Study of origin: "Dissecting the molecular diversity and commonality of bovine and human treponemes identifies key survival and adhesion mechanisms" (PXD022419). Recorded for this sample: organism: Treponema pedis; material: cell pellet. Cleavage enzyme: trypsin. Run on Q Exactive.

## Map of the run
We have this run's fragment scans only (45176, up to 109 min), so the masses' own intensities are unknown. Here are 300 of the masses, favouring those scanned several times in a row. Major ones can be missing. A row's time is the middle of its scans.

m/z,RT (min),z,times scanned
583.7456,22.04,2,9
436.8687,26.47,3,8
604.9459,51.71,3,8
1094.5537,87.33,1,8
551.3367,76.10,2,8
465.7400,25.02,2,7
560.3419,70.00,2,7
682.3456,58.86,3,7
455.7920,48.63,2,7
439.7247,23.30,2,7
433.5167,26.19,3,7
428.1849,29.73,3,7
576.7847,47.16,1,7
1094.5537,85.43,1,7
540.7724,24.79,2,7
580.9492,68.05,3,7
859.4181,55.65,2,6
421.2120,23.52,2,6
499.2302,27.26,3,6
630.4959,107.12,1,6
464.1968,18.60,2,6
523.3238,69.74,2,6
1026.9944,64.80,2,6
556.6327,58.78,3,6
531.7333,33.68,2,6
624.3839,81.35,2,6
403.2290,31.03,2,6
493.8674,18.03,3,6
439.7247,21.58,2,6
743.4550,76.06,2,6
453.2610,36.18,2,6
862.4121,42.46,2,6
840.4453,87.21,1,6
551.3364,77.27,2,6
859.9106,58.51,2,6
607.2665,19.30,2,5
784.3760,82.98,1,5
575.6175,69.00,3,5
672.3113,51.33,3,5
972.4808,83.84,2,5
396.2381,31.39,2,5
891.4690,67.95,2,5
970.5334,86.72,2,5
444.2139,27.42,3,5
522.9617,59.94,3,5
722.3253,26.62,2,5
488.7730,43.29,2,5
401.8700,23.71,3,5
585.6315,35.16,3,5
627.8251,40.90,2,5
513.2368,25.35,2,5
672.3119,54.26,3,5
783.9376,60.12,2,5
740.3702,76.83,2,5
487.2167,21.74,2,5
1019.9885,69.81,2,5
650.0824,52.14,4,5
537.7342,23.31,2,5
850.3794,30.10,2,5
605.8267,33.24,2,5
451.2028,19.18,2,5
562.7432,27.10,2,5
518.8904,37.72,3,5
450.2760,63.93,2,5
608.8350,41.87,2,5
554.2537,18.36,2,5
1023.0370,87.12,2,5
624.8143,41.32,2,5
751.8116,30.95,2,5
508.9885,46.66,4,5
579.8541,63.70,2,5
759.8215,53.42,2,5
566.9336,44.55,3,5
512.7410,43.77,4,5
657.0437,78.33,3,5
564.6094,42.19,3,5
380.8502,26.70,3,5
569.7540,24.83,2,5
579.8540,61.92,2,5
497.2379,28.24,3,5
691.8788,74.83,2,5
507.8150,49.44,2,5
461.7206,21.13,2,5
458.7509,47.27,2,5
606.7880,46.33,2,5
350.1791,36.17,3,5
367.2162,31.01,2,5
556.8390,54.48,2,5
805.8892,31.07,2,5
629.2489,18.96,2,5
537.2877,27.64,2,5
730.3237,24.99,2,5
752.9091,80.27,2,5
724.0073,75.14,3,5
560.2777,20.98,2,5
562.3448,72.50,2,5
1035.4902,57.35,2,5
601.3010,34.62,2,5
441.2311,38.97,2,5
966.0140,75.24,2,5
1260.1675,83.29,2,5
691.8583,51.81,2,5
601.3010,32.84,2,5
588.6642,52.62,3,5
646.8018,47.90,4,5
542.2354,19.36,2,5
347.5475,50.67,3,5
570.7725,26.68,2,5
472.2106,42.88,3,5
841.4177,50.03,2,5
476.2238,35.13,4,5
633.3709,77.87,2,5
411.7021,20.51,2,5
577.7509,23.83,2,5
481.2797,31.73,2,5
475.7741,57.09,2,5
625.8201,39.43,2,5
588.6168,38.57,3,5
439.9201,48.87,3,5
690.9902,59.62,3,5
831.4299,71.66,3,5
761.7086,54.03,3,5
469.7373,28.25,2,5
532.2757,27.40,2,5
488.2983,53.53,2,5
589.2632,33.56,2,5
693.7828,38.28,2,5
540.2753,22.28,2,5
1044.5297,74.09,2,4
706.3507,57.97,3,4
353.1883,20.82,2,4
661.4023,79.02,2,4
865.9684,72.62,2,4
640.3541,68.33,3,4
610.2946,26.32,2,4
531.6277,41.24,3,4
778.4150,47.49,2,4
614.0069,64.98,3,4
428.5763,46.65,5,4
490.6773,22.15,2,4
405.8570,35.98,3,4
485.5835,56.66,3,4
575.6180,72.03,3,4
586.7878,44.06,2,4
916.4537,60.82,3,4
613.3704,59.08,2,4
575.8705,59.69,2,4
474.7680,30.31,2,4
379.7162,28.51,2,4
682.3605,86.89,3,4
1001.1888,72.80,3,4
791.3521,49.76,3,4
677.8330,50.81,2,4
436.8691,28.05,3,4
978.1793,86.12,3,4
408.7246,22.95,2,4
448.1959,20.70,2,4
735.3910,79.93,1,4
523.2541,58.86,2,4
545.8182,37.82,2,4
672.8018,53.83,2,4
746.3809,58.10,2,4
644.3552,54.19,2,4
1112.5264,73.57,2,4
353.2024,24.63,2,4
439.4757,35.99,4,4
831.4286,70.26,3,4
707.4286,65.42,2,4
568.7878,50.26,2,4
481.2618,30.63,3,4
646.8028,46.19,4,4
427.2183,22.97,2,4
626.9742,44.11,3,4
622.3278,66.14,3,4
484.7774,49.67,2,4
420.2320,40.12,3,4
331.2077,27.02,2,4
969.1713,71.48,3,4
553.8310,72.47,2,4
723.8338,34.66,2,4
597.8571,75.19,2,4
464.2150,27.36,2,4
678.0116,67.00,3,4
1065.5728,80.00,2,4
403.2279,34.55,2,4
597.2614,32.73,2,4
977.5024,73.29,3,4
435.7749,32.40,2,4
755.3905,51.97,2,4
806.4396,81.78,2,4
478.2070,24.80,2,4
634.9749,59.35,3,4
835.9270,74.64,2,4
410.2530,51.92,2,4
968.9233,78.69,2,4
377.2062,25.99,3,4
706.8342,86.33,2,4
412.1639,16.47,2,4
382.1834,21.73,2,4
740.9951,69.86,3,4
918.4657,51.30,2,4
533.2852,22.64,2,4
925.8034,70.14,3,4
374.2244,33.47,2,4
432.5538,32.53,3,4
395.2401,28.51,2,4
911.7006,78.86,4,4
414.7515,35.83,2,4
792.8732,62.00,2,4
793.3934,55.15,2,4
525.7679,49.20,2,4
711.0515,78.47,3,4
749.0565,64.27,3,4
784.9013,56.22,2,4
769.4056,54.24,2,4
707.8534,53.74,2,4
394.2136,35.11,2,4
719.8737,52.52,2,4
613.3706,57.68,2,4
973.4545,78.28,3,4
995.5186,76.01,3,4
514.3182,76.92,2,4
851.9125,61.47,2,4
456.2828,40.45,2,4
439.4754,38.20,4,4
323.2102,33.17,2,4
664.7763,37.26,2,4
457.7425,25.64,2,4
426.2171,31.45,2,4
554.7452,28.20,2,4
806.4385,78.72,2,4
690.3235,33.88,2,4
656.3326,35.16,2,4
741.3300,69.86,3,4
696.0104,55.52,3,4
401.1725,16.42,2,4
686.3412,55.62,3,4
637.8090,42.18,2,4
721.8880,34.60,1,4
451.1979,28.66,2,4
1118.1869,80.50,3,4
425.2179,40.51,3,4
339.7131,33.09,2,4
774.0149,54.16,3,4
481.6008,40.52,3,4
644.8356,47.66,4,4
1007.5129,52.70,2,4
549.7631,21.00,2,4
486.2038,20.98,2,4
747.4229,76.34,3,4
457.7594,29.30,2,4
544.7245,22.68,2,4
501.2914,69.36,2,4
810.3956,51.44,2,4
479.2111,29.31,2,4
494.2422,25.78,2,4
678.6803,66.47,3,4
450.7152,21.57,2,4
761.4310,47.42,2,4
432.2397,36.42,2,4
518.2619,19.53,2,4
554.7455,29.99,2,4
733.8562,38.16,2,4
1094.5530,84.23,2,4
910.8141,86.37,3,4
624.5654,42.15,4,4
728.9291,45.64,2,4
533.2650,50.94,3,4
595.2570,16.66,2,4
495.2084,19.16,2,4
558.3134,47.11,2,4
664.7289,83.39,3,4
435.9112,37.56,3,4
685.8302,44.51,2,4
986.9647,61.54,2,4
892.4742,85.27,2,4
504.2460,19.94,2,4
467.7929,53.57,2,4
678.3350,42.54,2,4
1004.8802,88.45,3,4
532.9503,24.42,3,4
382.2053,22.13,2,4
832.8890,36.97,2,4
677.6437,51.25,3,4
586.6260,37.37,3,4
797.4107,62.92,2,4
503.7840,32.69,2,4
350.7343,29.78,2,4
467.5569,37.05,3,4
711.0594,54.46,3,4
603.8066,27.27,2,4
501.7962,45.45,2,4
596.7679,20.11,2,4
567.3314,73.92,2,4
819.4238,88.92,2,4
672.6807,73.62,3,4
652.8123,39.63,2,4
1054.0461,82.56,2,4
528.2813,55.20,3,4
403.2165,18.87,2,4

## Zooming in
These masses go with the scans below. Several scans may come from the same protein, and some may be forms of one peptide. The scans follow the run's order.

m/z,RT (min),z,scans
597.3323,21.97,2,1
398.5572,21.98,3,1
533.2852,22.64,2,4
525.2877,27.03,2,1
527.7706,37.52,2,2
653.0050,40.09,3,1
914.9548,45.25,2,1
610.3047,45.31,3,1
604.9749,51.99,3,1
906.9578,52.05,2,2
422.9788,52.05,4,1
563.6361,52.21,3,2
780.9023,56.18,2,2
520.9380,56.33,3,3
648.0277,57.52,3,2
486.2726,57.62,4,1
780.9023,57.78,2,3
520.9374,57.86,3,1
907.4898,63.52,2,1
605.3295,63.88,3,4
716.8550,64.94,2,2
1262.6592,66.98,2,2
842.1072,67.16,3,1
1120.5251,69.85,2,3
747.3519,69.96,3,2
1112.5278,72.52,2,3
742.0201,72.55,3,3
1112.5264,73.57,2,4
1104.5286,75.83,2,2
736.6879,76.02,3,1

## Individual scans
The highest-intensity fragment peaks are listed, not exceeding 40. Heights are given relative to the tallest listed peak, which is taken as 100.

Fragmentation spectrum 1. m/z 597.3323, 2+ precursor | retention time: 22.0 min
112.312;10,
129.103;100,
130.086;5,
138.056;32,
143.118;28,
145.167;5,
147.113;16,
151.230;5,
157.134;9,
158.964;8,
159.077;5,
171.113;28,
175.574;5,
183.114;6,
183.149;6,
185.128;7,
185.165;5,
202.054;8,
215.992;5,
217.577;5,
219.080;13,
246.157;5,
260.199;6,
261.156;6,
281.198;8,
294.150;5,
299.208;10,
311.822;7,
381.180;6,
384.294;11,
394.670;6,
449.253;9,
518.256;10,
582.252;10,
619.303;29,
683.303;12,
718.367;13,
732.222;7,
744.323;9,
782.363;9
Sequence: KAVIVTGGSSM[Oxidation]K
How sure: confident, 99%
Source protein: Iron-containing alcohol dehydrogenase (TPE_0336, S5ZJU8, Treponema pedis)
Fragment annotation: y_1-18 at 129.10, y_7-64 at 619.30, y_1 at 147.11, y_8-64 at 718.37, y_7 at 683.30, y_6 at 582.25, y_6-64 at 518.26, b_3 at 299.21, y_8 at 782.36, b_3-18 at 281.20, y_3 at 381.18, b_2-17 at 183.11, y_2 at 294.15, y_1-17 at 130.09

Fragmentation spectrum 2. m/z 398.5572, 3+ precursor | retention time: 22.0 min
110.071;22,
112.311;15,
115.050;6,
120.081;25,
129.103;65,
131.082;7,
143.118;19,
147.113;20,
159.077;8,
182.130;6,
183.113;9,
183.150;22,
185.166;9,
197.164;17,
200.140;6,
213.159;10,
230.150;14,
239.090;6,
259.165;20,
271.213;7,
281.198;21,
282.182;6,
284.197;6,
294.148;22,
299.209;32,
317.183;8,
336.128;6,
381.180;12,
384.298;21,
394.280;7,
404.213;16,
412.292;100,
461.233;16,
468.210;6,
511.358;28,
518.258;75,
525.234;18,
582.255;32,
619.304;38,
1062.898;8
Same neutral mass as scan 1, in a different charge state and at about the same time. Shared peaks include that scan's b_3, y_1, y_2, y_3 and y_6.
Sequence: KAVIVTGGSSM[Oxidation]K
How sure: confident, 99%
Source protein: Iron-containing alcohol dehydrogenase (TPE_0336, S5ZJU8, Treponema pedis)
Fragment annotation: b_4 at 412.29, y_6-64 at 518.26, y_1-18 at 129.10, y_7-64 at 619.30, b_3 at 299.21, y_6 at 582.26, b_5 at 511.36, y_2 at 294.15, b_3-18 at 281.20, a_4 at 384.30, y_1 at 147.11, y_5 at 525.23, y_4-64 at 404.21, y_5-64 at 461.23, y_2-64 at 230.15, y_3 at 381.18, VI internal at 213.16, b_2-17 at 183.11, VI-28 internal at 185.17, y_3-64 at 317.18, TG internal at 159.08, b_4-18 at 394.28, TG-28 internal at 131.08, a_3 at 271.21, GG internal at 115.05, AVI internal at 284.20, b_3-17 at 282.18, b_2 at 200.14, y_4 at 468.21, b_2-18 at 182.13

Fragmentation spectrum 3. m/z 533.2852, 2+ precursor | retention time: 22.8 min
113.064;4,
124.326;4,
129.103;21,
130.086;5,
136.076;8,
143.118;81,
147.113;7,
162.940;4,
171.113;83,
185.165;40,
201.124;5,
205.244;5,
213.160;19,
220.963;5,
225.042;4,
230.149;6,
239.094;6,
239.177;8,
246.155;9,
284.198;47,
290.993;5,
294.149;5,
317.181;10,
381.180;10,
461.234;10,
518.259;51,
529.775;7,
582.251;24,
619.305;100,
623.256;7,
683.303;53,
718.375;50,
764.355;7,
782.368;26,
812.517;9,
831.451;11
Relative to scan 2, this peptide measures about 128.09 Da lighter. The peaks in common include scan 2's y_1, y_2, y_3 and y_6. Shifted by that mass: scan 2's b_3 to 171.11 (b_2 here), b_4 to 284.20 (b_3 here).
Sequence: AVIVTGGSSM[Oxidation]K
How sure: confident, 99%
Source protein: Iron-containing alcohol dehydrogenase (TPE_0336, S5ZJU8, Treponema pedis)
Fragment annotation: y_7-64 at 619.31, b_2 at 171.11, a_2 at 143.12, y_7 at 683.30, y_6-64 at 518.26, y_8-64 at 718.38, b_3 at 284.20, VI-28 internal at 185.17, y_8 at 782.37, y_6 at 582.25, y_1-18 at 129.10, VI internal at 213.16, y_5-64 at 461.23, y_3-64 at 317.18, y_3 at 381.18, y_8-18 at 764.36, y_1 at 147.11, y_2-64 at 230.15, y_2 at 294.15, VT internal at 201.12, y_1-17 at 130.09

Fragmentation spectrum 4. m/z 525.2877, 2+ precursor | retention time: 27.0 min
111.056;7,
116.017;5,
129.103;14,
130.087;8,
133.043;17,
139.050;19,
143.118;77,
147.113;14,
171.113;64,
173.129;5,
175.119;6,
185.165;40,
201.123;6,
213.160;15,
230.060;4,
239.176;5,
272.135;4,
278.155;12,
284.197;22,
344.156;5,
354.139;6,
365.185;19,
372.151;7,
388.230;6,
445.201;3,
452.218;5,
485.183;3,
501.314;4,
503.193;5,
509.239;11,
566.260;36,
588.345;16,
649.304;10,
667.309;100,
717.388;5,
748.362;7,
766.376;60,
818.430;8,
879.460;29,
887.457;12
Relative to scan 3, this peptide measures about 16.00 Da lighter. Recurring here: scan 3's b_2, b_3 and y_1. Shifted by that mass: scan 3's y_2 to 278.16, y_3 to 365.19, y_6 to 566.26, y_7 to 667.31, y_8 to 766.38.
Sequence: AVIVTGGSSMK
How sure: confident, 99%
Source protein: Iron-containing alcohol dehydrogenase (TPE_0336, S5ZJU8, Treponema pedis)
Fragment annotation: y_7 at 667.31, a_2 at 143.12, b_2 at 171.11, y_8 at 766.38, VI-28 internal at 185.17, y_6 at 566.26, y_9 at 879.46, b_3 at 284.20, y_3 at 365.19, VI internal at 213.16, y_1-18 at 129.10, y_1 at 147.11, y_2 at 278.16, y_5 at 509.24, y_7-18 at 649.30, y_1-17 at 130.09, y_8-18 at 748.36, VT internal at 201.12, y_4 at 452.22, VT-28 internal at 173.13

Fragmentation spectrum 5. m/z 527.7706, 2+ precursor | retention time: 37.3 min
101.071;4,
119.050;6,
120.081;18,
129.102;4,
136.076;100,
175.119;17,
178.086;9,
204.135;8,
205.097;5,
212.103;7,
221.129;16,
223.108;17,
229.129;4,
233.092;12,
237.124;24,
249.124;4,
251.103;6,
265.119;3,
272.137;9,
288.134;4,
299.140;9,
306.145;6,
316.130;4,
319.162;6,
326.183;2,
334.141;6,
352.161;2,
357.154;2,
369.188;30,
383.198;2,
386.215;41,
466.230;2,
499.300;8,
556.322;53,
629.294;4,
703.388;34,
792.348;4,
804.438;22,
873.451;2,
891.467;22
Sequence: YSTFGIPNR
How sure: confident, 99%
Source protein: Iron-containing alcohol dehydrogenase (TPE_0336, S5ZJU8, Treponema pedis)
Fragment annotation: imm. Y at 136.08, y_5 at 556.32, y_3 at 386.22, y_6 at 703.39, y_3-17 at 369.19, y_7 at 804.44, y_8 at 891.47, imm. F at 120.08, a_2 at 223.11, y_1 at 175.12, TF-28 internal at 221.13, b_2-18 at 233.09, y_2-17 at 272.14, y_4 at 499.30, PN internal at 212.10, b_3-18 at 334.14, TFG internal at 306.15, b_2 at 251.10, FG internal at 205.10, TFG-18 internal at 288.13, TF internal at 249.12, y_8-18 at 873.45

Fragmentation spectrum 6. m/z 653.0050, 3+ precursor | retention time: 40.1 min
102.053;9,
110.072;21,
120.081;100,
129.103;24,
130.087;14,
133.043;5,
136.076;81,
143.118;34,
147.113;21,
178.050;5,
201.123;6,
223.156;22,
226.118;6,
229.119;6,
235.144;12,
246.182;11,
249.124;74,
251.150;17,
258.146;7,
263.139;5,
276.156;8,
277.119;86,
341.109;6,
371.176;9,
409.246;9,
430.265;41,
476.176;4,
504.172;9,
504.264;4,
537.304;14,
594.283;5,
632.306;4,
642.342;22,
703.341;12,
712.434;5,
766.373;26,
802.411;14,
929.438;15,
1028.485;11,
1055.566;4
Sequence: KAGM[Oxidation]EVAVIDGVEPDPSVK
How sure: fairly confident, 90%
Source protein: Iron-containing alcohol dehydrogenase (TPE_0336, S5ZJU8, Treponema pedis)
Fragment annotation: b_3-18^2 at 120.08, y_4 at 430.27, y_1-18 at 129.10, y_6 at 642.34, y_1 at 147.11, b_8 at 802.41, y_1-17 at 130.09, b_7 at 703.34, y_2 at 246.18, imm. E at 102.05, b_6 at 632.31

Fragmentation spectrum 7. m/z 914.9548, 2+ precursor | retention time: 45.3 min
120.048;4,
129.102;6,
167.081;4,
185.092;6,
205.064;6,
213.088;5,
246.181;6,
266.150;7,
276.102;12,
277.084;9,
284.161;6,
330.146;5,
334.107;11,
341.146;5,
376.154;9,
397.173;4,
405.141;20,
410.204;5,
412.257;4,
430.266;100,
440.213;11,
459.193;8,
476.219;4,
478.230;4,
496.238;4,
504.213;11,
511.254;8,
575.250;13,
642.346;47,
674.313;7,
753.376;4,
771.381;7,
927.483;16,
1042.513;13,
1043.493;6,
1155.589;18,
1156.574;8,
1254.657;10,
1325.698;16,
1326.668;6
Compared with scan 6, this peptide measures about 128.10 Da lighter. Recurring here: that scan's y_2, y_4 and y_6. Moved by the same mass: that scan's b_6 to 504.21 (b_5 here), b_7 to 575.25 (b_6 here), b_8 to 674.31 (b_7 here).
Sequence: AGM[Oxidation]EVAVIDGVEPDPSVK
How sure: confident, 99%
Source protein: Iron-containing alcohol dehydrogenase (TPE_0336, S5ZJU8, Treponema pedis)
Fragment annotation: y_4 at 430.27, y_6 at 642.35, b_4 at 405.14, y_11 at 1155.59, y_9 at 927.48, y_13 at 1325.70, y_10 at 1042.51, b_6 at 575.25, b_3 at 276.10, b_5-64 at 440.21, b_5 at 504.21, GM[Oxidation]E internal at 334.11, y_12 at 1254.66, M[Oxidation]E internal at 277.08, M[Oxidation]EV internal at 376.15, b_6-64 at 511.25, b_7 at 674.31, PSV-18 internal at 266.15, y_7 at 771.38, PSV internal at 284.16, PS internal at 185.09, y_2 at 246.18, y_1-18 at 129.10, GM[Oxidation] internal at 205.06, b_4-64 at 341.15, PD internal at 213.09, PDPS internal at 397.17, PS-18 internal at 167.08, y_4-18 at 412.26, a_5 at 476.22, PDPSV internal at 496.24, y_7-18 at 753.38

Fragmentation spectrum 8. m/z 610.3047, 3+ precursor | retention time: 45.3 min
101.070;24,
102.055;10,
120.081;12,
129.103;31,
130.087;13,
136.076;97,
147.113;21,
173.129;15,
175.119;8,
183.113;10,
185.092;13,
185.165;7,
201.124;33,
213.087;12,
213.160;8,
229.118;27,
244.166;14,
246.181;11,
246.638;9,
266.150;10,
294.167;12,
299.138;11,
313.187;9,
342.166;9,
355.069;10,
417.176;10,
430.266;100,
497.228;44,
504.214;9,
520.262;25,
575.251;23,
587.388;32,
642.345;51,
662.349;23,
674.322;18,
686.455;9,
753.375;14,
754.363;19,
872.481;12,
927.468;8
Same neutral mass as scan 7, at another charge and at about the same time. Recurring here: scan 7's b_5, b_6, b_7, y_2, y_4, y_6 and y_9.
Sequence: AGM[Oxidation]EVAVIDGVEPDPSVK
How sure: fairly confident, 90%
Source protein: Iron-containing alcohol dehydrogenase (TPE_0336, S5ZJU8, Treponema pedis)
Fragment annotation: y_4 at 430.27, y_6 at 642.35, y_1-18 at 129.10, a_2 at 101.07, b_6 at 575.25, y_1 at 147.11, y_7-17 at 754.36, b_7 at 674.32, y_7-18 at 753.38, y_1-17 at 130.09, y_2 at 246.18, imm. E at 102.06, b_5 at 504.21, y_9 at 927.47

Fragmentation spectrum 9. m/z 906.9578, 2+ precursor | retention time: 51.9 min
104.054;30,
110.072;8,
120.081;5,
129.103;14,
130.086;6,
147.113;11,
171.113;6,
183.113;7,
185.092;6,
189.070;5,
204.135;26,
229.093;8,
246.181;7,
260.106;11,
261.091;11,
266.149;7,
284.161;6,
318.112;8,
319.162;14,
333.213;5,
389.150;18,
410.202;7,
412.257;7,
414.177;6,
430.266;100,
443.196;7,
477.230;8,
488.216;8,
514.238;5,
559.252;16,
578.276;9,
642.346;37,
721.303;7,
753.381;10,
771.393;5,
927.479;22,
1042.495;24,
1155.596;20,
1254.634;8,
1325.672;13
Compared with scan 8, the neutral mass is about 15.99 Da lighter. The peaks in common include that scan's y_1, y_2, y_4, y_6 and y_9. Shifted by that mass: scan 8's b_5 to 488.22, b_6 to 559.25.
Sequence: AGMEVAVIDGVEPDPSVK
How sure: confident, 99%
Source protein: Iron-containing alcohol dehydrogenase (TPE_0336, S5ZJU8, Treponema pedis)
Fragment annotation: y_4 at 430.27, y_6 at 642.35, imm. M at 104.05, y_10 at 1042.50, y_9 at 927.48, y_11 at 1155.60, b_4 at 389.15, b_6 at 559.25, y_1-18 at 129.10, y_13 at 1325.67, b_3 at 260.11, ME internal at 261.09, y_1 at 147.11, y_7-18 at 753.38, GME internal at 318.11, b_5 at 488.22, y_2 at 246.18, y_4-18 at 412.26, PSV-18 internal at 266.15, VA internal at 171.11, PSV internal at 284.16, PS internal at 185.09, y_1-17 at 130.09, b_8 at 771.39, y_3 at 333.21, GM internal at 189.07

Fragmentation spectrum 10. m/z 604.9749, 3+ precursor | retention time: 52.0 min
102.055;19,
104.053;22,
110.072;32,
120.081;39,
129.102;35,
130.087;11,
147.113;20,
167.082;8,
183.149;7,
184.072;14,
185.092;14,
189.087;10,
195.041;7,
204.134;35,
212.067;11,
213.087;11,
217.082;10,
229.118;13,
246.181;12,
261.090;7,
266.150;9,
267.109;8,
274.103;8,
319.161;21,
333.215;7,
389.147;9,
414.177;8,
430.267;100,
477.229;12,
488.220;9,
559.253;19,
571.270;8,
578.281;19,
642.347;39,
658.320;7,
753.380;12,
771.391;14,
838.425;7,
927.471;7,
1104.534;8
The same neutral mass as scan 9, in a different charge state and at about the same time. Recurring here: scan 9's b_5, b_6, y_1, y_2, y_3, y_4, y_6 and y_9.
Sequence: AGMEVAVIDGVEPDPSVK
How sure: confident, 99%
Source protein: Iron-containing alcohol dehydrogenase (TPE_0336, S5ZJU8, Treponema pedis)
Fragment annotation: y_4 at 430.27, y_6 at 642.35, y_1-18 at 129.10, imm. M at 104.05, y_1 at 147.11, b_6 at 559.25, imm. E at 102.06, y_7 at 771.39, PS internal at 185.09, EV internal at 229.12, y_7-18 at 753.38, y_2 at 246.18, y_1-17 at 130.09, PD internal at 213.09, b_5 at 488.22, b_4 at 389.15, PS-18 internal at 167.08, ME internal at 261.09, b_7 at 658.32, y_3 at 333.22, y_9 at 927.47

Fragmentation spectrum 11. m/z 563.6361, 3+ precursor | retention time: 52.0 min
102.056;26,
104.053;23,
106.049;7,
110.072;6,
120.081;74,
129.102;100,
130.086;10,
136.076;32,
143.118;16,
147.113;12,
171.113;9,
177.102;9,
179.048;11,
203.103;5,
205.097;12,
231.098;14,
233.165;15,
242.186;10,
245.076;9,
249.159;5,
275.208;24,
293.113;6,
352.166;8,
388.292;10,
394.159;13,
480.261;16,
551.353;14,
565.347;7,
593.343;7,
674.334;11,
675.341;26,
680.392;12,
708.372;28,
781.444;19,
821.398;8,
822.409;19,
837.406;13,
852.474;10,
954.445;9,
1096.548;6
Sequence: KFGFIDEATEYLKK
How sure: confident, 99%
Source protein: Iron-containing alcohol dehydrogenase (TPE_0336, S5ZJU8, Treponema pedis)
Fragment annotation: y_1-18 at 129.10, imm. F at 120.08, imm. Y at 136.08, b_6 at 708.37, imm. E at 102.06, y_2 at 275.21, y_6 at 781.44, b_4 at 480.26, TE internal at 231.10, y_4 at 551.35, TEY internal at 394.16, b_7 at 837.41, y_1 at 147.11, y_5 at 680.39, FG internal at 205.10, LK internal at 242.19, y_3 at 388.29, y_7 at 852.47, y_1-17 at 130.09, FG-28 internal at 177.10, DE internal at 245.08, FGF internal at 352.17, b_5 at 593.34, a_5 at 565.35, y_9 at 1096.55, EY internal at 293.11, TE-28 internal at 203.10

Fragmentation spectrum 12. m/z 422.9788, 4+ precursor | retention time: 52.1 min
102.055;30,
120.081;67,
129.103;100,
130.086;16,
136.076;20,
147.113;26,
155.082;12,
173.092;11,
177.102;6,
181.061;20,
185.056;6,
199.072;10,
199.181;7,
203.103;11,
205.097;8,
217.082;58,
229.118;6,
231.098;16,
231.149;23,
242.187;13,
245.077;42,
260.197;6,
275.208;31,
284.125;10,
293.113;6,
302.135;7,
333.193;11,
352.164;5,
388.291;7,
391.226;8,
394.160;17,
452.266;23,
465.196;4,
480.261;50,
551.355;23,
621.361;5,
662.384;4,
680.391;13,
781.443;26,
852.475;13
Same neutral mass as scan 11, in a different charge state and at about the same time. Shared peaks include scan 11's b_4, y_1, y_2, y_3, y_4, y_5, y_6 and y_7.
Sequence: KFGFIDEATEYLKK
How sure: confident, 99%
Source protein: Iron-containing alcohol dehydrogenase (TPE_0336, S5ZJU8, Treponema pedis)
Fragment annotation: y_1-18 at 129.10, imm. F at 120.08, DE-28 internal at 217.08, b_4 at 480.26, DE internal at 245.08, y_2 at 275.21, imm. E at 102.06, y_1 at 147.11, y_6 at 781.44, a_4 at 452.27, y_4 at 551.36, imm. Y at 136.08, TEY internal at 394.16, TE internal at 231.10, y_1-17 at 130.09, LK internal at 242.19, y_5 at 680.39, y_7 at 852.48, AT-18 internal at 155.08, AT internal at 173.09, b_3 at 333.19, TE-28 internal at 203.10, EAT-18 internal at 284.13, y_6^2 at 391.23, FG internal at 205.10, EAT internal at 302.14, y_3 at 388.29, ID internal at 229.12, FG-28 internal at 177.10, EY internal at 293.11, FGF internal at 352.16, y_5-18 at 662.38, ATEY internal at 465.20

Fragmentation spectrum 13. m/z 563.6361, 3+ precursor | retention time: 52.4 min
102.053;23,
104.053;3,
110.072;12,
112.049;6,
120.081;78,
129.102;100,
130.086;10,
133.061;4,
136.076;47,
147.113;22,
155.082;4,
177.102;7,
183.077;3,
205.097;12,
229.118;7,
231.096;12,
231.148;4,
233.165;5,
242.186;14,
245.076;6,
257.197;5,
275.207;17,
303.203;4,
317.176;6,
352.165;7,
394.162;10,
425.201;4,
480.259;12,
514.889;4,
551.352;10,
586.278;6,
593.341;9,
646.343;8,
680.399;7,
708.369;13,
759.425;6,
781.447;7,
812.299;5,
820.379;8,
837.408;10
The same precursor as scan 11 and at about the same time. Shared peaks include that scan's b_5, b_6, b_7, y_1, y_2, y_4, y_5 and y_6.
Sequence: KFGFIDEATEYLKK
How sure: confident, 99%
Source protein: Iron-containing alcohol dehydrogenase (TPE_0336, S5ZJU8, Treponema pedis)
Fragment annotation: y_1-18 at 129.10, imm. F at 120.08, imm. Y at 136.08, y_1 at 147.11, y_2 at 275.21, LK internal at 242.19, b_6 at 708.37, TE internal at 231.10, b_4 at 480.26, FG internal at 205.10, y_1-17 at 130.09, b_7 at 837.41, TEY internal at 394.16, y_4 at 551.35, b_5 at 593.34, b_7-17 at 820.38, FG-28 internal at 177.10, ID internal at 229.12, y_6 at 781.45, y_5 at 680.40, FGF internal at 352.17, DE internal at 245.08, y_2-18 at 257.20

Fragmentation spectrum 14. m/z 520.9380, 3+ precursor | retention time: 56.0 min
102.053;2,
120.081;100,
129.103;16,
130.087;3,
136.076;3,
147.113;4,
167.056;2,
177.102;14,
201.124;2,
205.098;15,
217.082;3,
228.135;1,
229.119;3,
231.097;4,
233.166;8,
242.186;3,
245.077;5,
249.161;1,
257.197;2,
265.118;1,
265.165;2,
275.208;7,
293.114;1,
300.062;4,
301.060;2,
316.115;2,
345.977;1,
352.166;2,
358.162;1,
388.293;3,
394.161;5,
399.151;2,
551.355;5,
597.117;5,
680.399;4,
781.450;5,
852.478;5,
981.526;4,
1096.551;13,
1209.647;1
Relative to scan 12, the neutral mass is about 128.09 Da lighter. Recurring here: scan 12's y_1, y_2, y_3, y_4, y_5, y_6 and y_7. Moved by the same mass: that scan's b_3 to 205.10 (b_2 here), b_4 to 352.17 (b_3 here).
Sequence: FGFIDEATEYLKK
How sure: confident, 99%
Source protein: Iron-containing alcohol dehydrogenase (TPE_0336, S5ZJU8, Treponema pedis)
Fragment annotation: imm. F at 120.08, y_1-18 at 129.10, b_2 at 205.10, a_2 at 177.10, y_9 at 1096.55, y_2 at 275.21, y_6 at 781.45, y_4 at 551.36, TEY internal at 394.16, DE internal at 245.08, y_7 at 852.48, TE internal at 231.10, y_1 at 147.11, y_5 at 680.40, y_8 at 981.53, imm. Y at 136.08, y_3 at 388.29, LK internal at 242.19, y_1-17 at 130.09, ID internal at 229.12, DE-28 internal at 217.08, b_3 at 352.17, ID-28 internal at 201.12, y_2-18 at 257.20, DEA internal at 316.12, IDE internal at 358.16, y_10 at 1209.65, EY internal at 293.11, EY-28 internal at 265.12

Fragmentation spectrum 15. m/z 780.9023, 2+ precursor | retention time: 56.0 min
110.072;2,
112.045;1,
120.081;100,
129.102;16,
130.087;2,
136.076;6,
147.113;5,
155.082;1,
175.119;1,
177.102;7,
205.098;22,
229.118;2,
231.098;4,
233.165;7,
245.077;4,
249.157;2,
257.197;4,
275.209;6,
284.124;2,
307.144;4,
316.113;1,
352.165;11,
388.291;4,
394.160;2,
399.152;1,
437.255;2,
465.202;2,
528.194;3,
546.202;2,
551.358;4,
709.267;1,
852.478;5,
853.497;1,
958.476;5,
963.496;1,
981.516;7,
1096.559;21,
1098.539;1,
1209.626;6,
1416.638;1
The same neutral mass as scan 14, in a different charge state and at about the same time. Recurring here: that scan's y_1, y_2, y_3, y_4, y_7, y_8, y_9 and y_10.
Sequence: FGFIDEATEYLKK
How sure: confident, 99%
Source protein: Iron-containing alcohol dehydrogenase (TPE_0336, S5ZJU8, Treponema pedis)
Fragment annotation: imm. F at 120.08, b_2 at 205.10, y_9 at 1096.56, y_1-18 at 129.10, b_3 at 352.17, y_8 at 981.52, a_2 at 177.10, y_2 at 275.21, imm. Y at 136.08, y_10 at 1209.63, y_1 at 147.11, y_7 at 852.48, y_4 at 551.36, DE internal at 245.08, TE internal at 231.10, y_3 at 388.29, y_2-18 at 257.20, TEY internal at 394.16, y_1-17 at 130.09, ATEY internal at 465.20, ID internal at 229.12, DEA internal at 316.11, y_8-18 at 963.50

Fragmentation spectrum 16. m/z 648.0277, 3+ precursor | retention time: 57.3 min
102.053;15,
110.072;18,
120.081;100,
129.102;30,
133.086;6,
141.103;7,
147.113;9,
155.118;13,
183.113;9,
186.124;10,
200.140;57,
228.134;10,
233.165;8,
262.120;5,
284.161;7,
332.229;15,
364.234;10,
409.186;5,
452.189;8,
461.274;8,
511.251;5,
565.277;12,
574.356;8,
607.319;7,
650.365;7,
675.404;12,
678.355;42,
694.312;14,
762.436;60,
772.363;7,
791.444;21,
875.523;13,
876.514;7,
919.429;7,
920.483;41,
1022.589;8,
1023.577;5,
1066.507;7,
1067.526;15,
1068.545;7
Sequence: IIHGEGALEFLSTLEGKK
How sure: confident, 99%
Source protein: Iron-containing alcohol dehydrogenase (TPE_0336, S5ZJU8, Treponema pedis)
Fragment annotation: imm. F at 120.08, y_7 at 762.44, b_7 at 678.36, b_9 at 920.48, y_1-18 at 129.10, b_8 at 791.44, imm. H at 110.07, y_3 at 332.23, y_8 at 875.52, y_6 at 675.40, b_3 at 364.23, GK internal at 186.12, y_1 at 147.11, y_5 at 574.36, y_4 at 461.27, y_9 at 1022.59, b_6 at 607.32, a_7 at 650.37
Probable co-eluting peptide: NIFFNFNSYK (2+), giving b_2 at 228.13, y_4 at 511.25, y_6 at 772.36, y_7 at 919.43, y_8 at 1066.51

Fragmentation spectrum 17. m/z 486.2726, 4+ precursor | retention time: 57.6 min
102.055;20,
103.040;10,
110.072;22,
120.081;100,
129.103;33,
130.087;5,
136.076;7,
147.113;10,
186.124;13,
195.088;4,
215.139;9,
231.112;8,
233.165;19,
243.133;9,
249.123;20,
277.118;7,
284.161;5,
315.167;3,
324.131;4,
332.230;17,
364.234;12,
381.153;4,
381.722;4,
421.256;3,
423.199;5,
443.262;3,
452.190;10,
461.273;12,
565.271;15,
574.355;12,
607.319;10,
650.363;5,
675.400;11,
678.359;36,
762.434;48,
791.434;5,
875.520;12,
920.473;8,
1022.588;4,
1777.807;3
The same neutral mass as scan 16, at another charge and at about the same time. Shared peaks include that scan's y_1, y_3, y_4, y_5, y_6, y_7, y_8 and y_9.
Sequence: IIHGEGALEFLSTLEGKK
How sure: confident, 99%
Source protein: Iron-containing alcohol dehydrogenase (TPE_0336, S5ZJU8, Treponema pedis)
Fragment annotation: imm. F at 120.08, y_7 at 762.43, b_7 at 678.36, y_1-18 at 129.10, imm. H at 110.07, EF-28 internal at 249.12, imm. E at 102.06, y_3 at 332.23, GK internal at 186.12, y_8 at 875.52, y_5 at 574.36, b_3 at 364.23, y_4 at 461.27, y_6 at 675.40, y_1 at 147.11, b_6 at 607.32, TL internal at 215.14, LE internal at 243.13, EF internal at 277.12, b_8 at 791.43, y_1-17 at 130.09, a_7 at 650.36, y_7^2 at 381.72, HGE internal at 324.13, y_9 at 1022.59, HG internal at 195.09, HGEG internal at 381.15, y_4-18 at 443.26, b_4 at 421.26, EGK internal at 315.17

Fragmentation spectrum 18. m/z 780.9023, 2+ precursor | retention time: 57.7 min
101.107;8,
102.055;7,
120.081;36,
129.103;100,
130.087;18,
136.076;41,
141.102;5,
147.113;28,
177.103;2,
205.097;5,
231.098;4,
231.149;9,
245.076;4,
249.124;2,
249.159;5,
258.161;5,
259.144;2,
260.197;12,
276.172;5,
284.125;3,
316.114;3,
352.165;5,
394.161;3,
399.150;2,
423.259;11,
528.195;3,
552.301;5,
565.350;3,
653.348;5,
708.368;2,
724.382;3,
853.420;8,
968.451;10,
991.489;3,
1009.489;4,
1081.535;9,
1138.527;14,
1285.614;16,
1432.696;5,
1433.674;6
Against scan 12, the neutral mass is about 128.10 Da lighter. Shared peaks include scan 12's y_1. Moved by the same mass: scan 12's y_3 to 260.20 (y_2 here), y_4 to 423.26 (y_3 here), y_5 to 552.30 (y_4 here), y_6 to 653.35 (y_5 here), y_7 to 724.38 (y_6 here).
Sequence: KFGFIDEATEYLK
How sure: confident, 99%
Source protein: Iron-containing alcohol dehydrogenase (TPE_0336, S5ZJU8, Treponema pedis)
Fragment annotation: y_1-18 at 129.10, imm. Y at 136.08, imm. F at 120.08, y_1 at 147.11, y_1-17 at 130.09, y_11 at 1285.61, b_10 at 1138.53, y_2 at 260.20, y_3 at 423.26, y_8 at 968.45, y_9 at 1081.54, a_1 at 101.11, y_7 at 853.42, imm. E at 102.06, FGF internal at 352.17, y_5 at 653.35, y_12 at 1432.70, b_2-18 at 258.16, FG internal at 205.10, y_4 at 552.30, b_2 at 276.17, TE internal at 231.10, DE internal at 245.08, b_9 at 1009.49, y_6 at 724.38, TEY internal at 394.16, b_9-18 at 991.49, DEA internal at 316.11, b_6 at 708.37, FG-28 internal at 177.10, b_2-17 at 259.14

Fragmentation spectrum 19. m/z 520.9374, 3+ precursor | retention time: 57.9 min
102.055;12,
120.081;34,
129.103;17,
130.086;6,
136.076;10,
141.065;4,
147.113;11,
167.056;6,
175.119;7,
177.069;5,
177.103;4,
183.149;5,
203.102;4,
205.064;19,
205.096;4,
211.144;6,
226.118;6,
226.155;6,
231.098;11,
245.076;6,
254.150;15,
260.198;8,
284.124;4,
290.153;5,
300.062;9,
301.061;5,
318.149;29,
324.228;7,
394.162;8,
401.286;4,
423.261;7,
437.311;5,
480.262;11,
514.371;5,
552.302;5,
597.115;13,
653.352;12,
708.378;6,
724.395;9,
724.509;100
Same neutral mass as scan 18, in a different charge state and at about the same time. Recurring here: scan 18's b_6, y_1, y_2, y_3, y_4, y_5 and y_6.
Sequence: KFGFIDEATEYLK
How sure: confident, 99%
Source protein: Iron-containing alcohol dehydrogenase (TPE_0336, S5ZJU8, Treponema pedis)
Fragment annotation: imm. F at 120.08, y_1-18 at 129.10, imm. E at 102.06, y_5 at 653.35, y_1 at 147.11, b_4 at 480.26, imm. Y at 136.08, y_6 at 724.40, y_2 at 260.20, TEY internal at 394.16, y_3 at 423.26, b_6 at 708.38, y_1-17 at 130.09, y_4 at 552.30
Probable co-eluting peptide: M[Oxidation]GIPLILIR (2+), giving y_1 at 175.12, b_2 at 205.06, b_3 at 318.15, y_3 at 401.29, y_4 at 514.37, y_6 at 724.51

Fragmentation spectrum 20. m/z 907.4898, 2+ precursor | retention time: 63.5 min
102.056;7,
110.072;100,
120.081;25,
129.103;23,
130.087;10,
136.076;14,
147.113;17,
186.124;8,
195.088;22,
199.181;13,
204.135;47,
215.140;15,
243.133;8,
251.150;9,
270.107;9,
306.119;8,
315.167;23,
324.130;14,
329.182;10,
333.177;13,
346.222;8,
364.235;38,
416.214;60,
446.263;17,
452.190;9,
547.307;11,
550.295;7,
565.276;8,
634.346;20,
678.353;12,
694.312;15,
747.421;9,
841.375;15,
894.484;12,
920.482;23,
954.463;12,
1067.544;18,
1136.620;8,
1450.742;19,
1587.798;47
Relative to scan 16, this peptide measures about 128.10 Da lighter. The peaks in common include that scan's b_3, b_7, b_9 and y_1. Shifted by that mass: that scan's y_3 to 204.14 (y_2 here), y_4 to 333.18 (y_3 here), y_5 to 446.26 (y_4 here), y_6 to 547.31 (y_5 here), y_7 to 634.35 (y_6 here).
Sequence: IIHGEGALEFLSTLEGK
How sure: confident, 99%
Source protein: Iron-containing alcohol dehydrogenase (TPE_0336, S5ZJU8, Treponema pedis)
Fragment annotation: imm. H at 110.07, y_2 at 204.14, y_15 at 1587.80, b_3 at 364.24, imm. F at 120.08, y_3-18 at 315.17, b_9 at 920.48, y_1-18 at 129.10, HG internal at 195.09, y_6 at 634.35, y_14 at 1450.74, b_10 at 1067.54, y_1 at 147.11, y_4 at 446.26, TL internal at 215.14, HGE internal at 324.13, a_2 at 199.18, y_3 at 333.18, y_8 at 894.48, b_7 at 678.35, y_5 at 547.31, y_1-17 at 130.09, IH internal at 251.15, y_7 at 747.42, HGE-18 internal at 306.12, b_3-18 at 346.22, y_2-18 at 186.12, LE internal at 243.13, y_10 at 1136.62, imm. E at 102.06, b_5 at 550.30

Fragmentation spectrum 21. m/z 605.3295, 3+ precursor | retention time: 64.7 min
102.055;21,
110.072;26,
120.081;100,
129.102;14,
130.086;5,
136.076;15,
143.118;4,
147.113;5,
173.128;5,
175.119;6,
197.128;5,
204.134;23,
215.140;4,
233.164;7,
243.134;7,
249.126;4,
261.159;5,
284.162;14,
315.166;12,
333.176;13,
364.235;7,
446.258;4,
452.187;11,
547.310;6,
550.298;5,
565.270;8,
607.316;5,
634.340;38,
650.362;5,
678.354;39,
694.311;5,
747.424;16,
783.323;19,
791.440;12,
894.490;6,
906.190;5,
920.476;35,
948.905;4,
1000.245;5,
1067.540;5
The same neutral mass as scan 20, at another charge. Recurring here: that scan's y_1, y_2, y_3, y_4, y_5, y_6, y_7 and y_8.
Sequence: IIHGEGALEFLSTLEGK
How sure: confident, 99%
Source protein: Iron-containing alcohol dehydrogenase (TPE_0336, S5ZJU8, Treponema pedis)
Fragment annotation: imm. F at 120.08, b_7 at 678.35, y_6 at 634.34, b_9 at 920.48, imm. H at 110.07, y_2 at 204.13, imm. E at 102.06, y_7 at 747.42, y_1-18 at 129.10, y_3 at 333.18, b_8 at 791.44, y_3-18 at 315.17, b_3 at 364.24, FL-28 internal at 233.16, LE internal at 243.13, y_5 at 547.31, y_8 at 894.49, b_10 at 1067.54, a_7 at 650.36, y_1-17 at 130.09, b_6 at 607.32, TL-18 internal at 197.13, b_5 at 550.30, y_1 at 147.11, FL internal at 261.16, y_4 at 446.26, TL internal at 215.14

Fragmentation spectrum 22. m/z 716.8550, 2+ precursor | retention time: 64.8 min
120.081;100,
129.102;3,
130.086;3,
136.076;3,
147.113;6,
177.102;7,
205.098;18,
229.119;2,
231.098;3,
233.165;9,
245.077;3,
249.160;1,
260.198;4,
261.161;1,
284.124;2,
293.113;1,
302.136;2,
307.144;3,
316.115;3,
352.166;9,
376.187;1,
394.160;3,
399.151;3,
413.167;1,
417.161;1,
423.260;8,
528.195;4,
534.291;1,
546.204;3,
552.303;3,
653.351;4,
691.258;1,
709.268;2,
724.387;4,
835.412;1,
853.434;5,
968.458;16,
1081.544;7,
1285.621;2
Against scan 15, the neutral mass is about 128.09 Da lighter. The peaks in common include scan 15's b_2, b_3 and y_1. Moved by the same mass: that scan's y_3 to 260.20 (y_2 here), y_4 to 423.26 (y_3 here), y_7 to 724.39 (y_6 here), y_8 to 853.43 (y_7 here), y_9 to 968.46 (y_8 here).
Sequence: FGFIDEATEYLK
How sure: confident, 99%
Source protein: Iron-containing alcohol dehydrogenase (TPE_0336, S5ZJU8, Treponema pedis)
Fragment annotation: imm. F at 120.08, b_2 at 205.10, y_8 at 968.46, b_3 at 352.17, FI-28 internal at 233.17, y_3 at 423.26, y_9 at 1081.54, a_2 at 177.10, y_1 at 147.11, y_7 at 853.43, y_6 at 724.39, y_2 at 260.20, y_5 at 653.35, DEA internal at 316.12, y_4 at 552.30, imm. Y at 136.08, DE internal at 245.08, TEY internal at 394.16, y_1-17 at 130.09, y_1-18 at 129.10, TE internal at 231.10, EAT-18 internal at 284.12, y_11 at 1285.62, ID internal at 229.12, EAT internal at 302.14, FI internal at 261.16, EY internal at 293.11, DEAT internal at 417.16, y_4-18 at 534.29, FID internal at 376.19

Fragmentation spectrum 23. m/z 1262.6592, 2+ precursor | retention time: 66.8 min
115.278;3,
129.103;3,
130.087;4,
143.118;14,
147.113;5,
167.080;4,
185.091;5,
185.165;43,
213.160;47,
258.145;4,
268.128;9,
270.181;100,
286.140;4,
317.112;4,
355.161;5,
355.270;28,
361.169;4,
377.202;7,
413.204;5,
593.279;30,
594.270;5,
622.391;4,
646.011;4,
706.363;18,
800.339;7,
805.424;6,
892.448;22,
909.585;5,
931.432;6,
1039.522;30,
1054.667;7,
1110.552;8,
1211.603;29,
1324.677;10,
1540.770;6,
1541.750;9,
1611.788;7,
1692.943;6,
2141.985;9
Sequence: LVGIPSTSGTASEITAFSVITDTEK
How sure: confident, 99%
Source protein: Iron-containing alcohol dehydrogenase (TPE_0336, S5ZJU8, Treponema pedis)
Fragment annotation: b_3 at 270.18, b_2 at 213.16, a_2 at 185.17, y_5 at 593.28, y_9 at 1039.52, y_11 at 1211.60, y_8 at 892.45, y_6 at 706.36, y_12 at 1324.68, PST-18 internal at 268.13, y_10 at 1110.55, y_3 at 377.20, y_15 at 1611.79, y_7 at 805.42, y_14 at 1540.77, y_1 at 147.11, PS internal at 185.09, PST internal at 286.14, PS-18 internal at 167.08, y_1-17 at 130.09, y_2-18 at 258.15, y_1-18 at 129.10

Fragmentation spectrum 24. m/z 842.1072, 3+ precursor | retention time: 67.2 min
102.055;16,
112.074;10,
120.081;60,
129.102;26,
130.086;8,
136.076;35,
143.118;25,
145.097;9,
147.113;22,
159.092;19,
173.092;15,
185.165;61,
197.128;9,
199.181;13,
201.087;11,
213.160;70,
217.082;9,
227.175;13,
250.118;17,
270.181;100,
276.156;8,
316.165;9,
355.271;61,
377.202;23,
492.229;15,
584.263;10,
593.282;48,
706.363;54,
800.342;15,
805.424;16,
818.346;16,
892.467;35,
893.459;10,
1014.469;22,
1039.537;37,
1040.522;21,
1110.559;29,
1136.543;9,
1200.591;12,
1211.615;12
Same neutral mass as scan 23, in a different charge state and at about the same time. Shared peaks include scan 23's y_3, y_5, y_6, y_7, y_8, y_9, y_10 and y_11.
Sequence: LVGIPSTSGTASEITAFSVITDTEK
How sure: confident, 99%
Source protein: Iron-containing alcohol dehydrogenase (TPE_0336, S5ZJU8, Treponema pedis)
Fragment annotation: b_3 at 270.18, b_2 at 213.16, a_2 at 185.17, imm. F at 120.08, y_6 at 706.36, y_5 at 593.28, y_9 at 1039.54, y_8 at 892.47, y_10 at 1110.56, y_1-18 at 129.10, y_3 at 377.20, y_1 at 147.11, y_20-17^2 at 1014.47, imm. E at 102.06, y_7 at 805.42, y_4 at 492.23, TA internal at 173.09, y_11 at 1211.62, b_13 at 1200.59, TA-28 internal at 145.10, SE internal at 217.08, y_2 at 276.16, y_1-17 at 130.09

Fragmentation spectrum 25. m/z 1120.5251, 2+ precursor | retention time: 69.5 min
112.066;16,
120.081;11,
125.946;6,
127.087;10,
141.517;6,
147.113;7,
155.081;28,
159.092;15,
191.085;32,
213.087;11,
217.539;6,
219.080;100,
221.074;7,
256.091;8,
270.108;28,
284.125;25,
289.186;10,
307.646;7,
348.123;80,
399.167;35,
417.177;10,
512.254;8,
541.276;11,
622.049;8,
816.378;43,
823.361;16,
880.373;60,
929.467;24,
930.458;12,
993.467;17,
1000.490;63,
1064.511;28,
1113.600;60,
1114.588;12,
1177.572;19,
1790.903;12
Sequence: M[Oxidation]AEFGPDWIIALGGGSAM[Oxidation]DAAK
How sure: fairly confident, 90%
Source protein: Iron-containing alcohol dehydrogenase (TPE_0336, S5ZJU8, Treponema pedis)
Fragment annotation: b_2 at 219.08, b_3 at 348.12, PDW internal at 399.17, a_2 at 191.09, b_2-64 at 155.08, y_12 at 1064.51, GPD internal at 270.11, b_3-64 at 284.13, y_11-64 at 929.47, y_11 at 993.47, y_9 at 823.36, imm. W at 159.09, PD internal at 213.09, imm. F at 120.08, FGPD internal at 417.18, y_3 at 289.19, PDWI internal at 512.25, y_1 at 147.11

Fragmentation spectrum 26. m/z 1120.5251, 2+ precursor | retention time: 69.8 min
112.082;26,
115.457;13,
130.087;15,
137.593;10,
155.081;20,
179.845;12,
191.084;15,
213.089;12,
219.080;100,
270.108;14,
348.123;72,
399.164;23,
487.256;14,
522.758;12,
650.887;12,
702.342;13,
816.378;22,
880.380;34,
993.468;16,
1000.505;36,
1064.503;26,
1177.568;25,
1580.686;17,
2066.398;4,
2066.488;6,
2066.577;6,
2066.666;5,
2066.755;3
Same precursor as scan 25 and at about the same time. Recurring here: scan 25's b_2, b_3, y_11 and y_12.
Sequence: M[Oxidation]AEFGPDWIIALGGGSAM[Oxidation]DAAK
How sure: fairly confident, 90%
Source protein: Iron-containing alcohol dehydrogenase (TPE_0336, S5ZJU8, Treponema pedis)
Fragment annotation: b_2 at 219.08, b_3 at 348.12, y_12-64 at 1000.51, y_10 at 880.38, y_12 at 1064.50, PDW internal at 399.16, b_2-64 at 155.08, y_11 at 993.47, a_2 at 191.08, y_1-17 at 130.09, GPD internal at 270.11, y_8-64 at 702.34, PD internal at 213.09

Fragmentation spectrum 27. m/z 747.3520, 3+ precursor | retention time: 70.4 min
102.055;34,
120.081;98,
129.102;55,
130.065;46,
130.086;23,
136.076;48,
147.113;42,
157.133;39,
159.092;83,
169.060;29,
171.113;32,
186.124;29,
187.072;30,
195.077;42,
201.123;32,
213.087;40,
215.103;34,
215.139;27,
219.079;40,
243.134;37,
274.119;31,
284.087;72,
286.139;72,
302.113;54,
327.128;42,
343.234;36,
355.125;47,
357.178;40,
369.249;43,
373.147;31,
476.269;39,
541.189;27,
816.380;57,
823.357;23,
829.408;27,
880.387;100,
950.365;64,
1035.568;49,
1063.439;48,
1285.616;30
The same neutral mass as scan 25, in a different charge state. Recurring here: scan 25's b_2, y_1 and y_9.
Sequence: M[Oxidation]AEFGPDWIIALGGGSAM[Oxidation]DAAK
How sure: fairly confident, 90%
Source protein: Iron-containing alcohol dehydrogenase (TPE_0336, S5ZJU8, Treponema pedis)
Fragment annotation: y_10 at 880.39, imm. F at 120.08, imm. W at 159.09, b_8 at 950.37, y_10-64 at 816.38, y_1-18 at 129.10, b_9 at 1063.44, y_1 at 147.11, b_2 at 219.08, imm. E at 102.06, y_2-17 at 201.12, y_1-17 at 130.09, y_9 at 823.36

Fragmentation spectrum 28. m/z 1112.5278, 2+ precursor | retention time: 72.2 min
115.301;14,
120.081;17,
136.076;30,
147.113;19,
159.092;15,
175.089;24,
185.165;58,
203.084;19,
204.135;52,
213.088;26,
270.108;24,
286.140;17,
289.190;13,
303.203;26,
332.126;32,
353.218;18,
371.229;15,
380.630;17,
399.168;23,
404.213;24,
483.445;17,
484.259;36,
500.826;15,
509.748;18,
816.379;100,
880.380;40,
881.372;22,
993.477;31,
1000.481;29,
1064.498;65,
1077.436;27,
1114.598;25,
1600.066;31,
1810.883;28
Against scan 27, the neutral mass is about 15.99 Da lighter. Shared peaks include that scan's y_1 and y_10. Moved by the same mass: that scan's b_2 to 203.08.
Sequence: MAEFGPDWIIALGGGSAM[Oxidation]DAAK
How sure: fairly confident, 90%
Source protein: Iron-containing alcohol dehydrogenase (TPE_0336, S5ZJU8, Treponema pedis)
Fragment annotation: y_10-64 at 816.38, y_12 at 1064.50, y_10 at 880.38, b_3 at 332.13, GPD internal at 270.11, a_2 at 175.09, y_4 at 404.21, PDW internal at 399.17, b_2 at 203.08, y_1 at 147.11, imm. F at 120.08, imm. W at 159.09, y_3 at 289.19

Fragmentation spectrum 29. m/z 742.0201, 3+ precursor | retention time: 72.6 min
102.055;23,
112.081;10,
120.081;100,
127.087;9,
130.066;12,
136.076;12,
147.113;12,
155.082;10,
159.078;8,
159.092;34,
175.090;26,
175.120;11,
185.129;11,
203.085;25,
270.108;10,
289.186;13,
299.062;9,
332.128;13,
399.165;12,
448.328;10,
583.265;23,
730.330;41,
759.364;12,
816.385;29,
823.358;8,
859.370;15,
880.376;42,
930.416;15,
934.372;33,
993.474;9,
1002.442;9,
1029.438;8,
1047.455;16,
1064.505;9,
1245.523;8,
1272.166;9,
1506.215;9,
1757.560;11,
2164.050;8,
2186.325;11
The same neutral mass as scan 28, at another charge and at about the same time. Shared peaks include scan 28's b_2, b_3, y_1, y_3, y_10 and y_12.
Sequence: MAEFGPDWIIALGGGSAM[Oxidation]DAAK
How sure: fairly confident, 90%
Source protein: Iron-containing alcohol dehydrogenase (TPE_0336, S5ZJU8, Treponema pedis)
Fragment annotation: imm. F at 120.08, y_10 at 880.38, imm. W at 159.09, b_8 at 934.37, y_10-64 at 816.39, a_2 at 175.09, b_2 at 203.09, imm. E at 102.06, b_9 at 1047.46, b_3 at 332.13, y_3 at 289.19, y_9-64 at 759.36, y_1 at 147.11, PDW internal at 399.17, IA internal at 185.13, GP internal at 155.08, GPD internal at 270.11, y_11 at 993.47, GP-28 internal at 127.09, y_12 at 1064.51, y_9 at 823.36, b_9-18 at 1029.44, SA internal at 159.08

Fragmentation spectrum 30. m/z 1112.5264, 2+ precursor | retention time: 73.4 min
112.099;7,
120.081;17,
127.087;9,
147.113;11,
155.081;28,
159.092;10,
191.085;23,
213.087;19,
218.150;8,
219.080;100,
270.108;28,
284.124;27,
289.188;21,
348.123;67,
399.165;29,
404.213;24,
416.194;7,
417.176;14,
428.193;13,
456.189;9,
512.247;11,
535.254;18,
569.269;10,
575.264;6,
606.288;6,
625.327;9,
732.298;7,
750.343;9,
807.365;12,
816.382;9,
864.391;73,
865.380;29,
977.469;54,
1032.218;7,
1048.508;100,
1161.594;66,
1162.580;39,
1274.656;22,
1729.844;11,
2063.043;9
The same precursor as scan 28. A modification may sit on another residue here, which would move the fragments between the two sites. Recurring here: that scan's y_1, y_3 and y_4.
Sequence: M[Oxidation]AEFGPDWIIALGGGSAMDAAK
How sure: confident, 99%
Source protein: Iron-containing alcohol dehydrogenase (TPE_0336, S5ZJU8, Treponema pedis)
Fragment annotation: y_12 at 1048.51, b_2 at 219.08, y_10 at 864.39, b_3 at 348.12, y_13 at 1161.59, y_11 at 977.47, PDW internal at 399.17, b_2-64 at 155.08, GPD internal at 270.11, b_3-64 at 284.12, y_4 at 404.21, a_2 at 191.09, y_3 at 289.19, PD internal at 213.09, y_5 at 535.25, imm. F at 120.08, FGPD internal at 417.18, y_9 at 807.37, PDWI internal at 512.25, y_1 at 147.11, y_18 at 1729.84, imm. W at 159.09, y_8 at 750.34, GPDW internal at 456.19, y_2 at 218.15, y_6 at 606.29

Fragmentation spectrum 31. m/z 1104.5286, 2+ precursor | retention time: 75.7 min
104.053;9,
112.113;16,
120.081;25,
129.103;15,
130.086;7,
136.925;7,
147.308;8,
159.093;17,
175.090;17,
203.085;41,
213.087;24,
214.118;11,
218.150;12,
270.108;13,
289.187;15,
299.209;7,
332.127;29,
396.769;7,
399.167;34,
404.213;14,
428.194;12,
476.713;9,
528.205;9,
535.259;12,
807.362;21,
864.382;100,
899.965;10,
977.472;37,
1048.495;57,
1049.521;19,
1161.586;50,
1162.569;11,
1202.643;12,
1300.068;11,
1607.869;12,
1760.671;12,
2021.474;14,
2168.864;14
Compared with scan 30, this peptide measures about 16.00 Da lighter. The peaks in common include that scan's y_3, y_4, y_5, y_9, y_10, y_11, y_12 and y_13. Shifted by that mass: that scan's b_2 to 203.09, b_3 to 332.13.
Sequence: MAEFGPDWIIALGGGSAMDAAK
How sure: confident, 99%
Source protein: Iron-containing alcohol dehydrogenase (TPE_0336, S5ZJU8, Treponema pedis)
Fragment annotation: y_10 at 864.38, y_12 at 1048.50, y_13 at 1161.59, b_2 at 203.09, y_11 at 977.47, PDW internal at 399.17, b_3 at 332.13, imm. F at 120.08, PD internal at 213.09, y_9 at 807.36, a_2 at 175.09, imm. W at 159.09, y_1-18 at 129.10, y_3 at 289.19, y_4 at 404.21, GPD internal at 270.11, y_2 at 218.15, y_5 at 535.26, imm. M at 104.05, y_1-17 at 130.09

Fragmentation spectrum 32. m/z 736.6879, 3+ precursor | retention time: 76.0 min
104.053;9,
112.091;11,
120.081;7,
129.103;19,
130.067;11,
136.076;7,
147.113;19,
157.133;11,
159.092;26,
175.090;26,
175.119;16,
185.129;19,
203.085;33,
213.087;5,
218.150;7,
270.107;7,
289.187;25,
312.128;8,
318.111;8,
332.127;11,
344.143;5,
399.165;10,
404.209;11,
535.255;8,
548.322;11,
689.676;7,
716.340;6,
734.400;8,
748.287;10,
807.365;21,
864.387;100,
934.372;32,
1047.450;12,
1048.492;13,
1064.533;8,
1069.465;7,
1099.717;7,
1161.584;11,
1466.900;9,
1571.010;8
Same neutral mass as scan 31, in a different charge state and at about the same time. Shared peaks include scan 31's y_2, y_3, y_4, y_5, y_9, y_10, y_12 and y_13.
Sequence: MAEFGPDWIIALGGGSAMDAAK
How sure: confident, 99%
Source protein: Iron-containing alcohol dehydrogenase (TPE_0336, S5ZJU8, Treponema pedis)
Fragment annotation: y_10 at 864.39, b_2 at 203.09, b_8 at 934.37, imm. W at 159.09, a_2 at 175.09, y_3 at 289.19, y_9 at 807.37, y_1 at 147.11, y_1-18 at 129.10, IA internal at 185.13, y_12 at 1048.49, b_9 at 1047.45, b_3 at 332.13, y_13 at 1161.58, y_4 at 404.21, IA-28 internal at 157.13, PDW internal at 399.17, b_7 at 748.29, imm. M at 104.05, AMD internal at 318.11, y_5 at 535.26, y_2 at 218.15, GPD internal at 270.11, imm. F at 120.08, PD internal at 213.09

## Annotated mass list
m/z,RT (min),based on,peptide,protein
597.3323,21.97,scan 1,KAVIVTGGSSM[Oxidation]K,Iron-containing alcohol dehydrogenase (S5ZJU8)
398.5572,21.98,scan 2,KAVIVTGGSSM[Oxidation]K,Iron-containing alcohol dehydrogenase (S5ZJU8)
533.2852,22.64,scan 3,AVIVTGGSSM[Oxidation]K,Iron-containing alcohol dehydrogenase (S5ZJU8)
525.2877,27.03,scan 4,AVIVTGGSSMK,Iron-containing alcohol dehydrogenase (S5ZJU8)
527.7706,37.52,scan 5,YSTFGIPNR,Iron-containing alcohol dehydrogenase (S5ZJU8)
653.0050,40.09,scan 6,KAGM[Oxidation]EVAVIDGVEPDPSVK,Iron-containing alcohol dehydrogenase (S5ZJU8)
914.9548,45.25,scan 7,AGM[Oxidation]EVAVIDGVEPDPSVK,Iron-containing alcohol dehydrogenase (S5ZJU8)
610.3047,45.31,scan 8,AGM[Oxidation]EVAVIDGVEPDPSVK,Iron-containing alcohol dehydrogenase (S5ZJU8)
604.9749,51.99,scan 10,AGMEVAVIDGVEPDPSVK,Iron-containing alcohol dehydrogenase (S5ZJU8)
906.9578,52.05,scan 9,AGMEVAVIDGVEPDPSVK,Iron-containing alcohol dehydrogenase (S5ZJU8)
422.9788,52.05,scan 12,KFGFIDEATEYLKK,Iron-containing alcohol dehydrogenase (S5ZJU8)
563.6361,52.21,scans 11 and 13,KFGFIDEATEYLKK,Iron-containing alcohol dehydrogenase (S5ZJU8)
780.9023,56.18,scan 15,FGFIDEATEYLKK,Iron-containing alcohol dehydrogenase (S5ZJU8)
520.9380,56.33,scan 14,FGFIDEATEYLKK,Iron-containing alcohol dehydrogenase (S5ZJU8)
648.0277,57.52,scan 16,IIHGEGALEFLSTLEGKK,Iron-containing alcohol dehydrogenase (S5ZJU8)
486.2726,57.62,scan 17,IIHGEGALEFLSTLEGKK,Iron-containing alcohol dehydrogenase (S5ZJU8)
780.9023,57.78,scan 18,KFGFIDEATEYLK,Iron-containing alcohol dehydrogenase (S5ZJU8)
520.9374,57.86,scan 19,KFGFIDEATEYLK,Iron-containing alcohol dehydrogenase (S5ZJU8)
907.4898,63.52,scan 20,IIHGEGALEFLSTLEGK,Iron-containing alcohol dehydrogenase (S5ZJU8)
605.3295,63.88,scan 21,IIHGEGALEFLSTLEGK,Iron-containing alcohol dehydrogenase (S5ZJU8)
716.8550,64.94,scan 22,FGFIDEATEYLK,Iron-containing alcohol dehydrogenase (S5ZJU8)
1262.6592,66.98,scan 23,LVGIPSTSGTASEITAFSVITDTEK,Iron-containing alcohol dehydrogenase (S5ZJU8)
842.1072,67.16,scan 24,LVGIPSTSGTASEITAFSVITDTEK,Iron-containing alcohol dehydrogenase (S5ZJU8)
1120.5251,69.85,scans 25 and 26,M[Oxidation]AEFGPDWIIALGGGSAM[Oxidation]DAAK,Iron-containing alcohol dehydrogenase (S5ZJU8)
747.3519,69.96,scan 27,M[Oxidation]AEFGPDWIIALGGGSAM[Oxidation]DAAK,Iron-containing alcohol dehydrogenase (S5ZJU8)
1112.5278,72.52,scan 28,MAEFGPDWIIALGGGSAM[Oxidation]DAAK,Iron-containing alcohol dehydrogenase (S5ZJU8)
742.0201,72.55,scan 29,MAEFGPDWIIALGGGSAM[Oxidation]DAAK,Iron-containing alcohol dehydrogenase (S5ZJU8)
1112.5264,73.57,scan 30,M[Oxidation]AEFGPDWIIALGGGSAMDAAK,Iron-containing alcohol dehydrogenase (S5ZJU8)
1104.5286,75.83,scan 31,MAEFGPDWIIALGGGSAMDAAK,Iron-containing alcohol dehydrogenase (S5ZJU8)
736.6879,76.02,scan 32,MAEFGPDWIIALGGGSAMDAAK,Iron-containing alcohol dehydrogenase (S5ZJU8)

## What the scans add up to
- Scans 1, 2, 3, 4, 5, 6, 7, 8, 9, 10, 11, 12, 13, 14, 15, 16, 17, 18, 19, 20, 21, 22, 23, 24, 25, 26, 27, 28, 29, 30, 31 and 32: 13 peptides of Iron-containing alcohol dehydrogenase (TPE_0336, S5ZJU8, Treponema pedis). These scans cover residues 3-72, 81-102 and 132-156 of its 384 residues.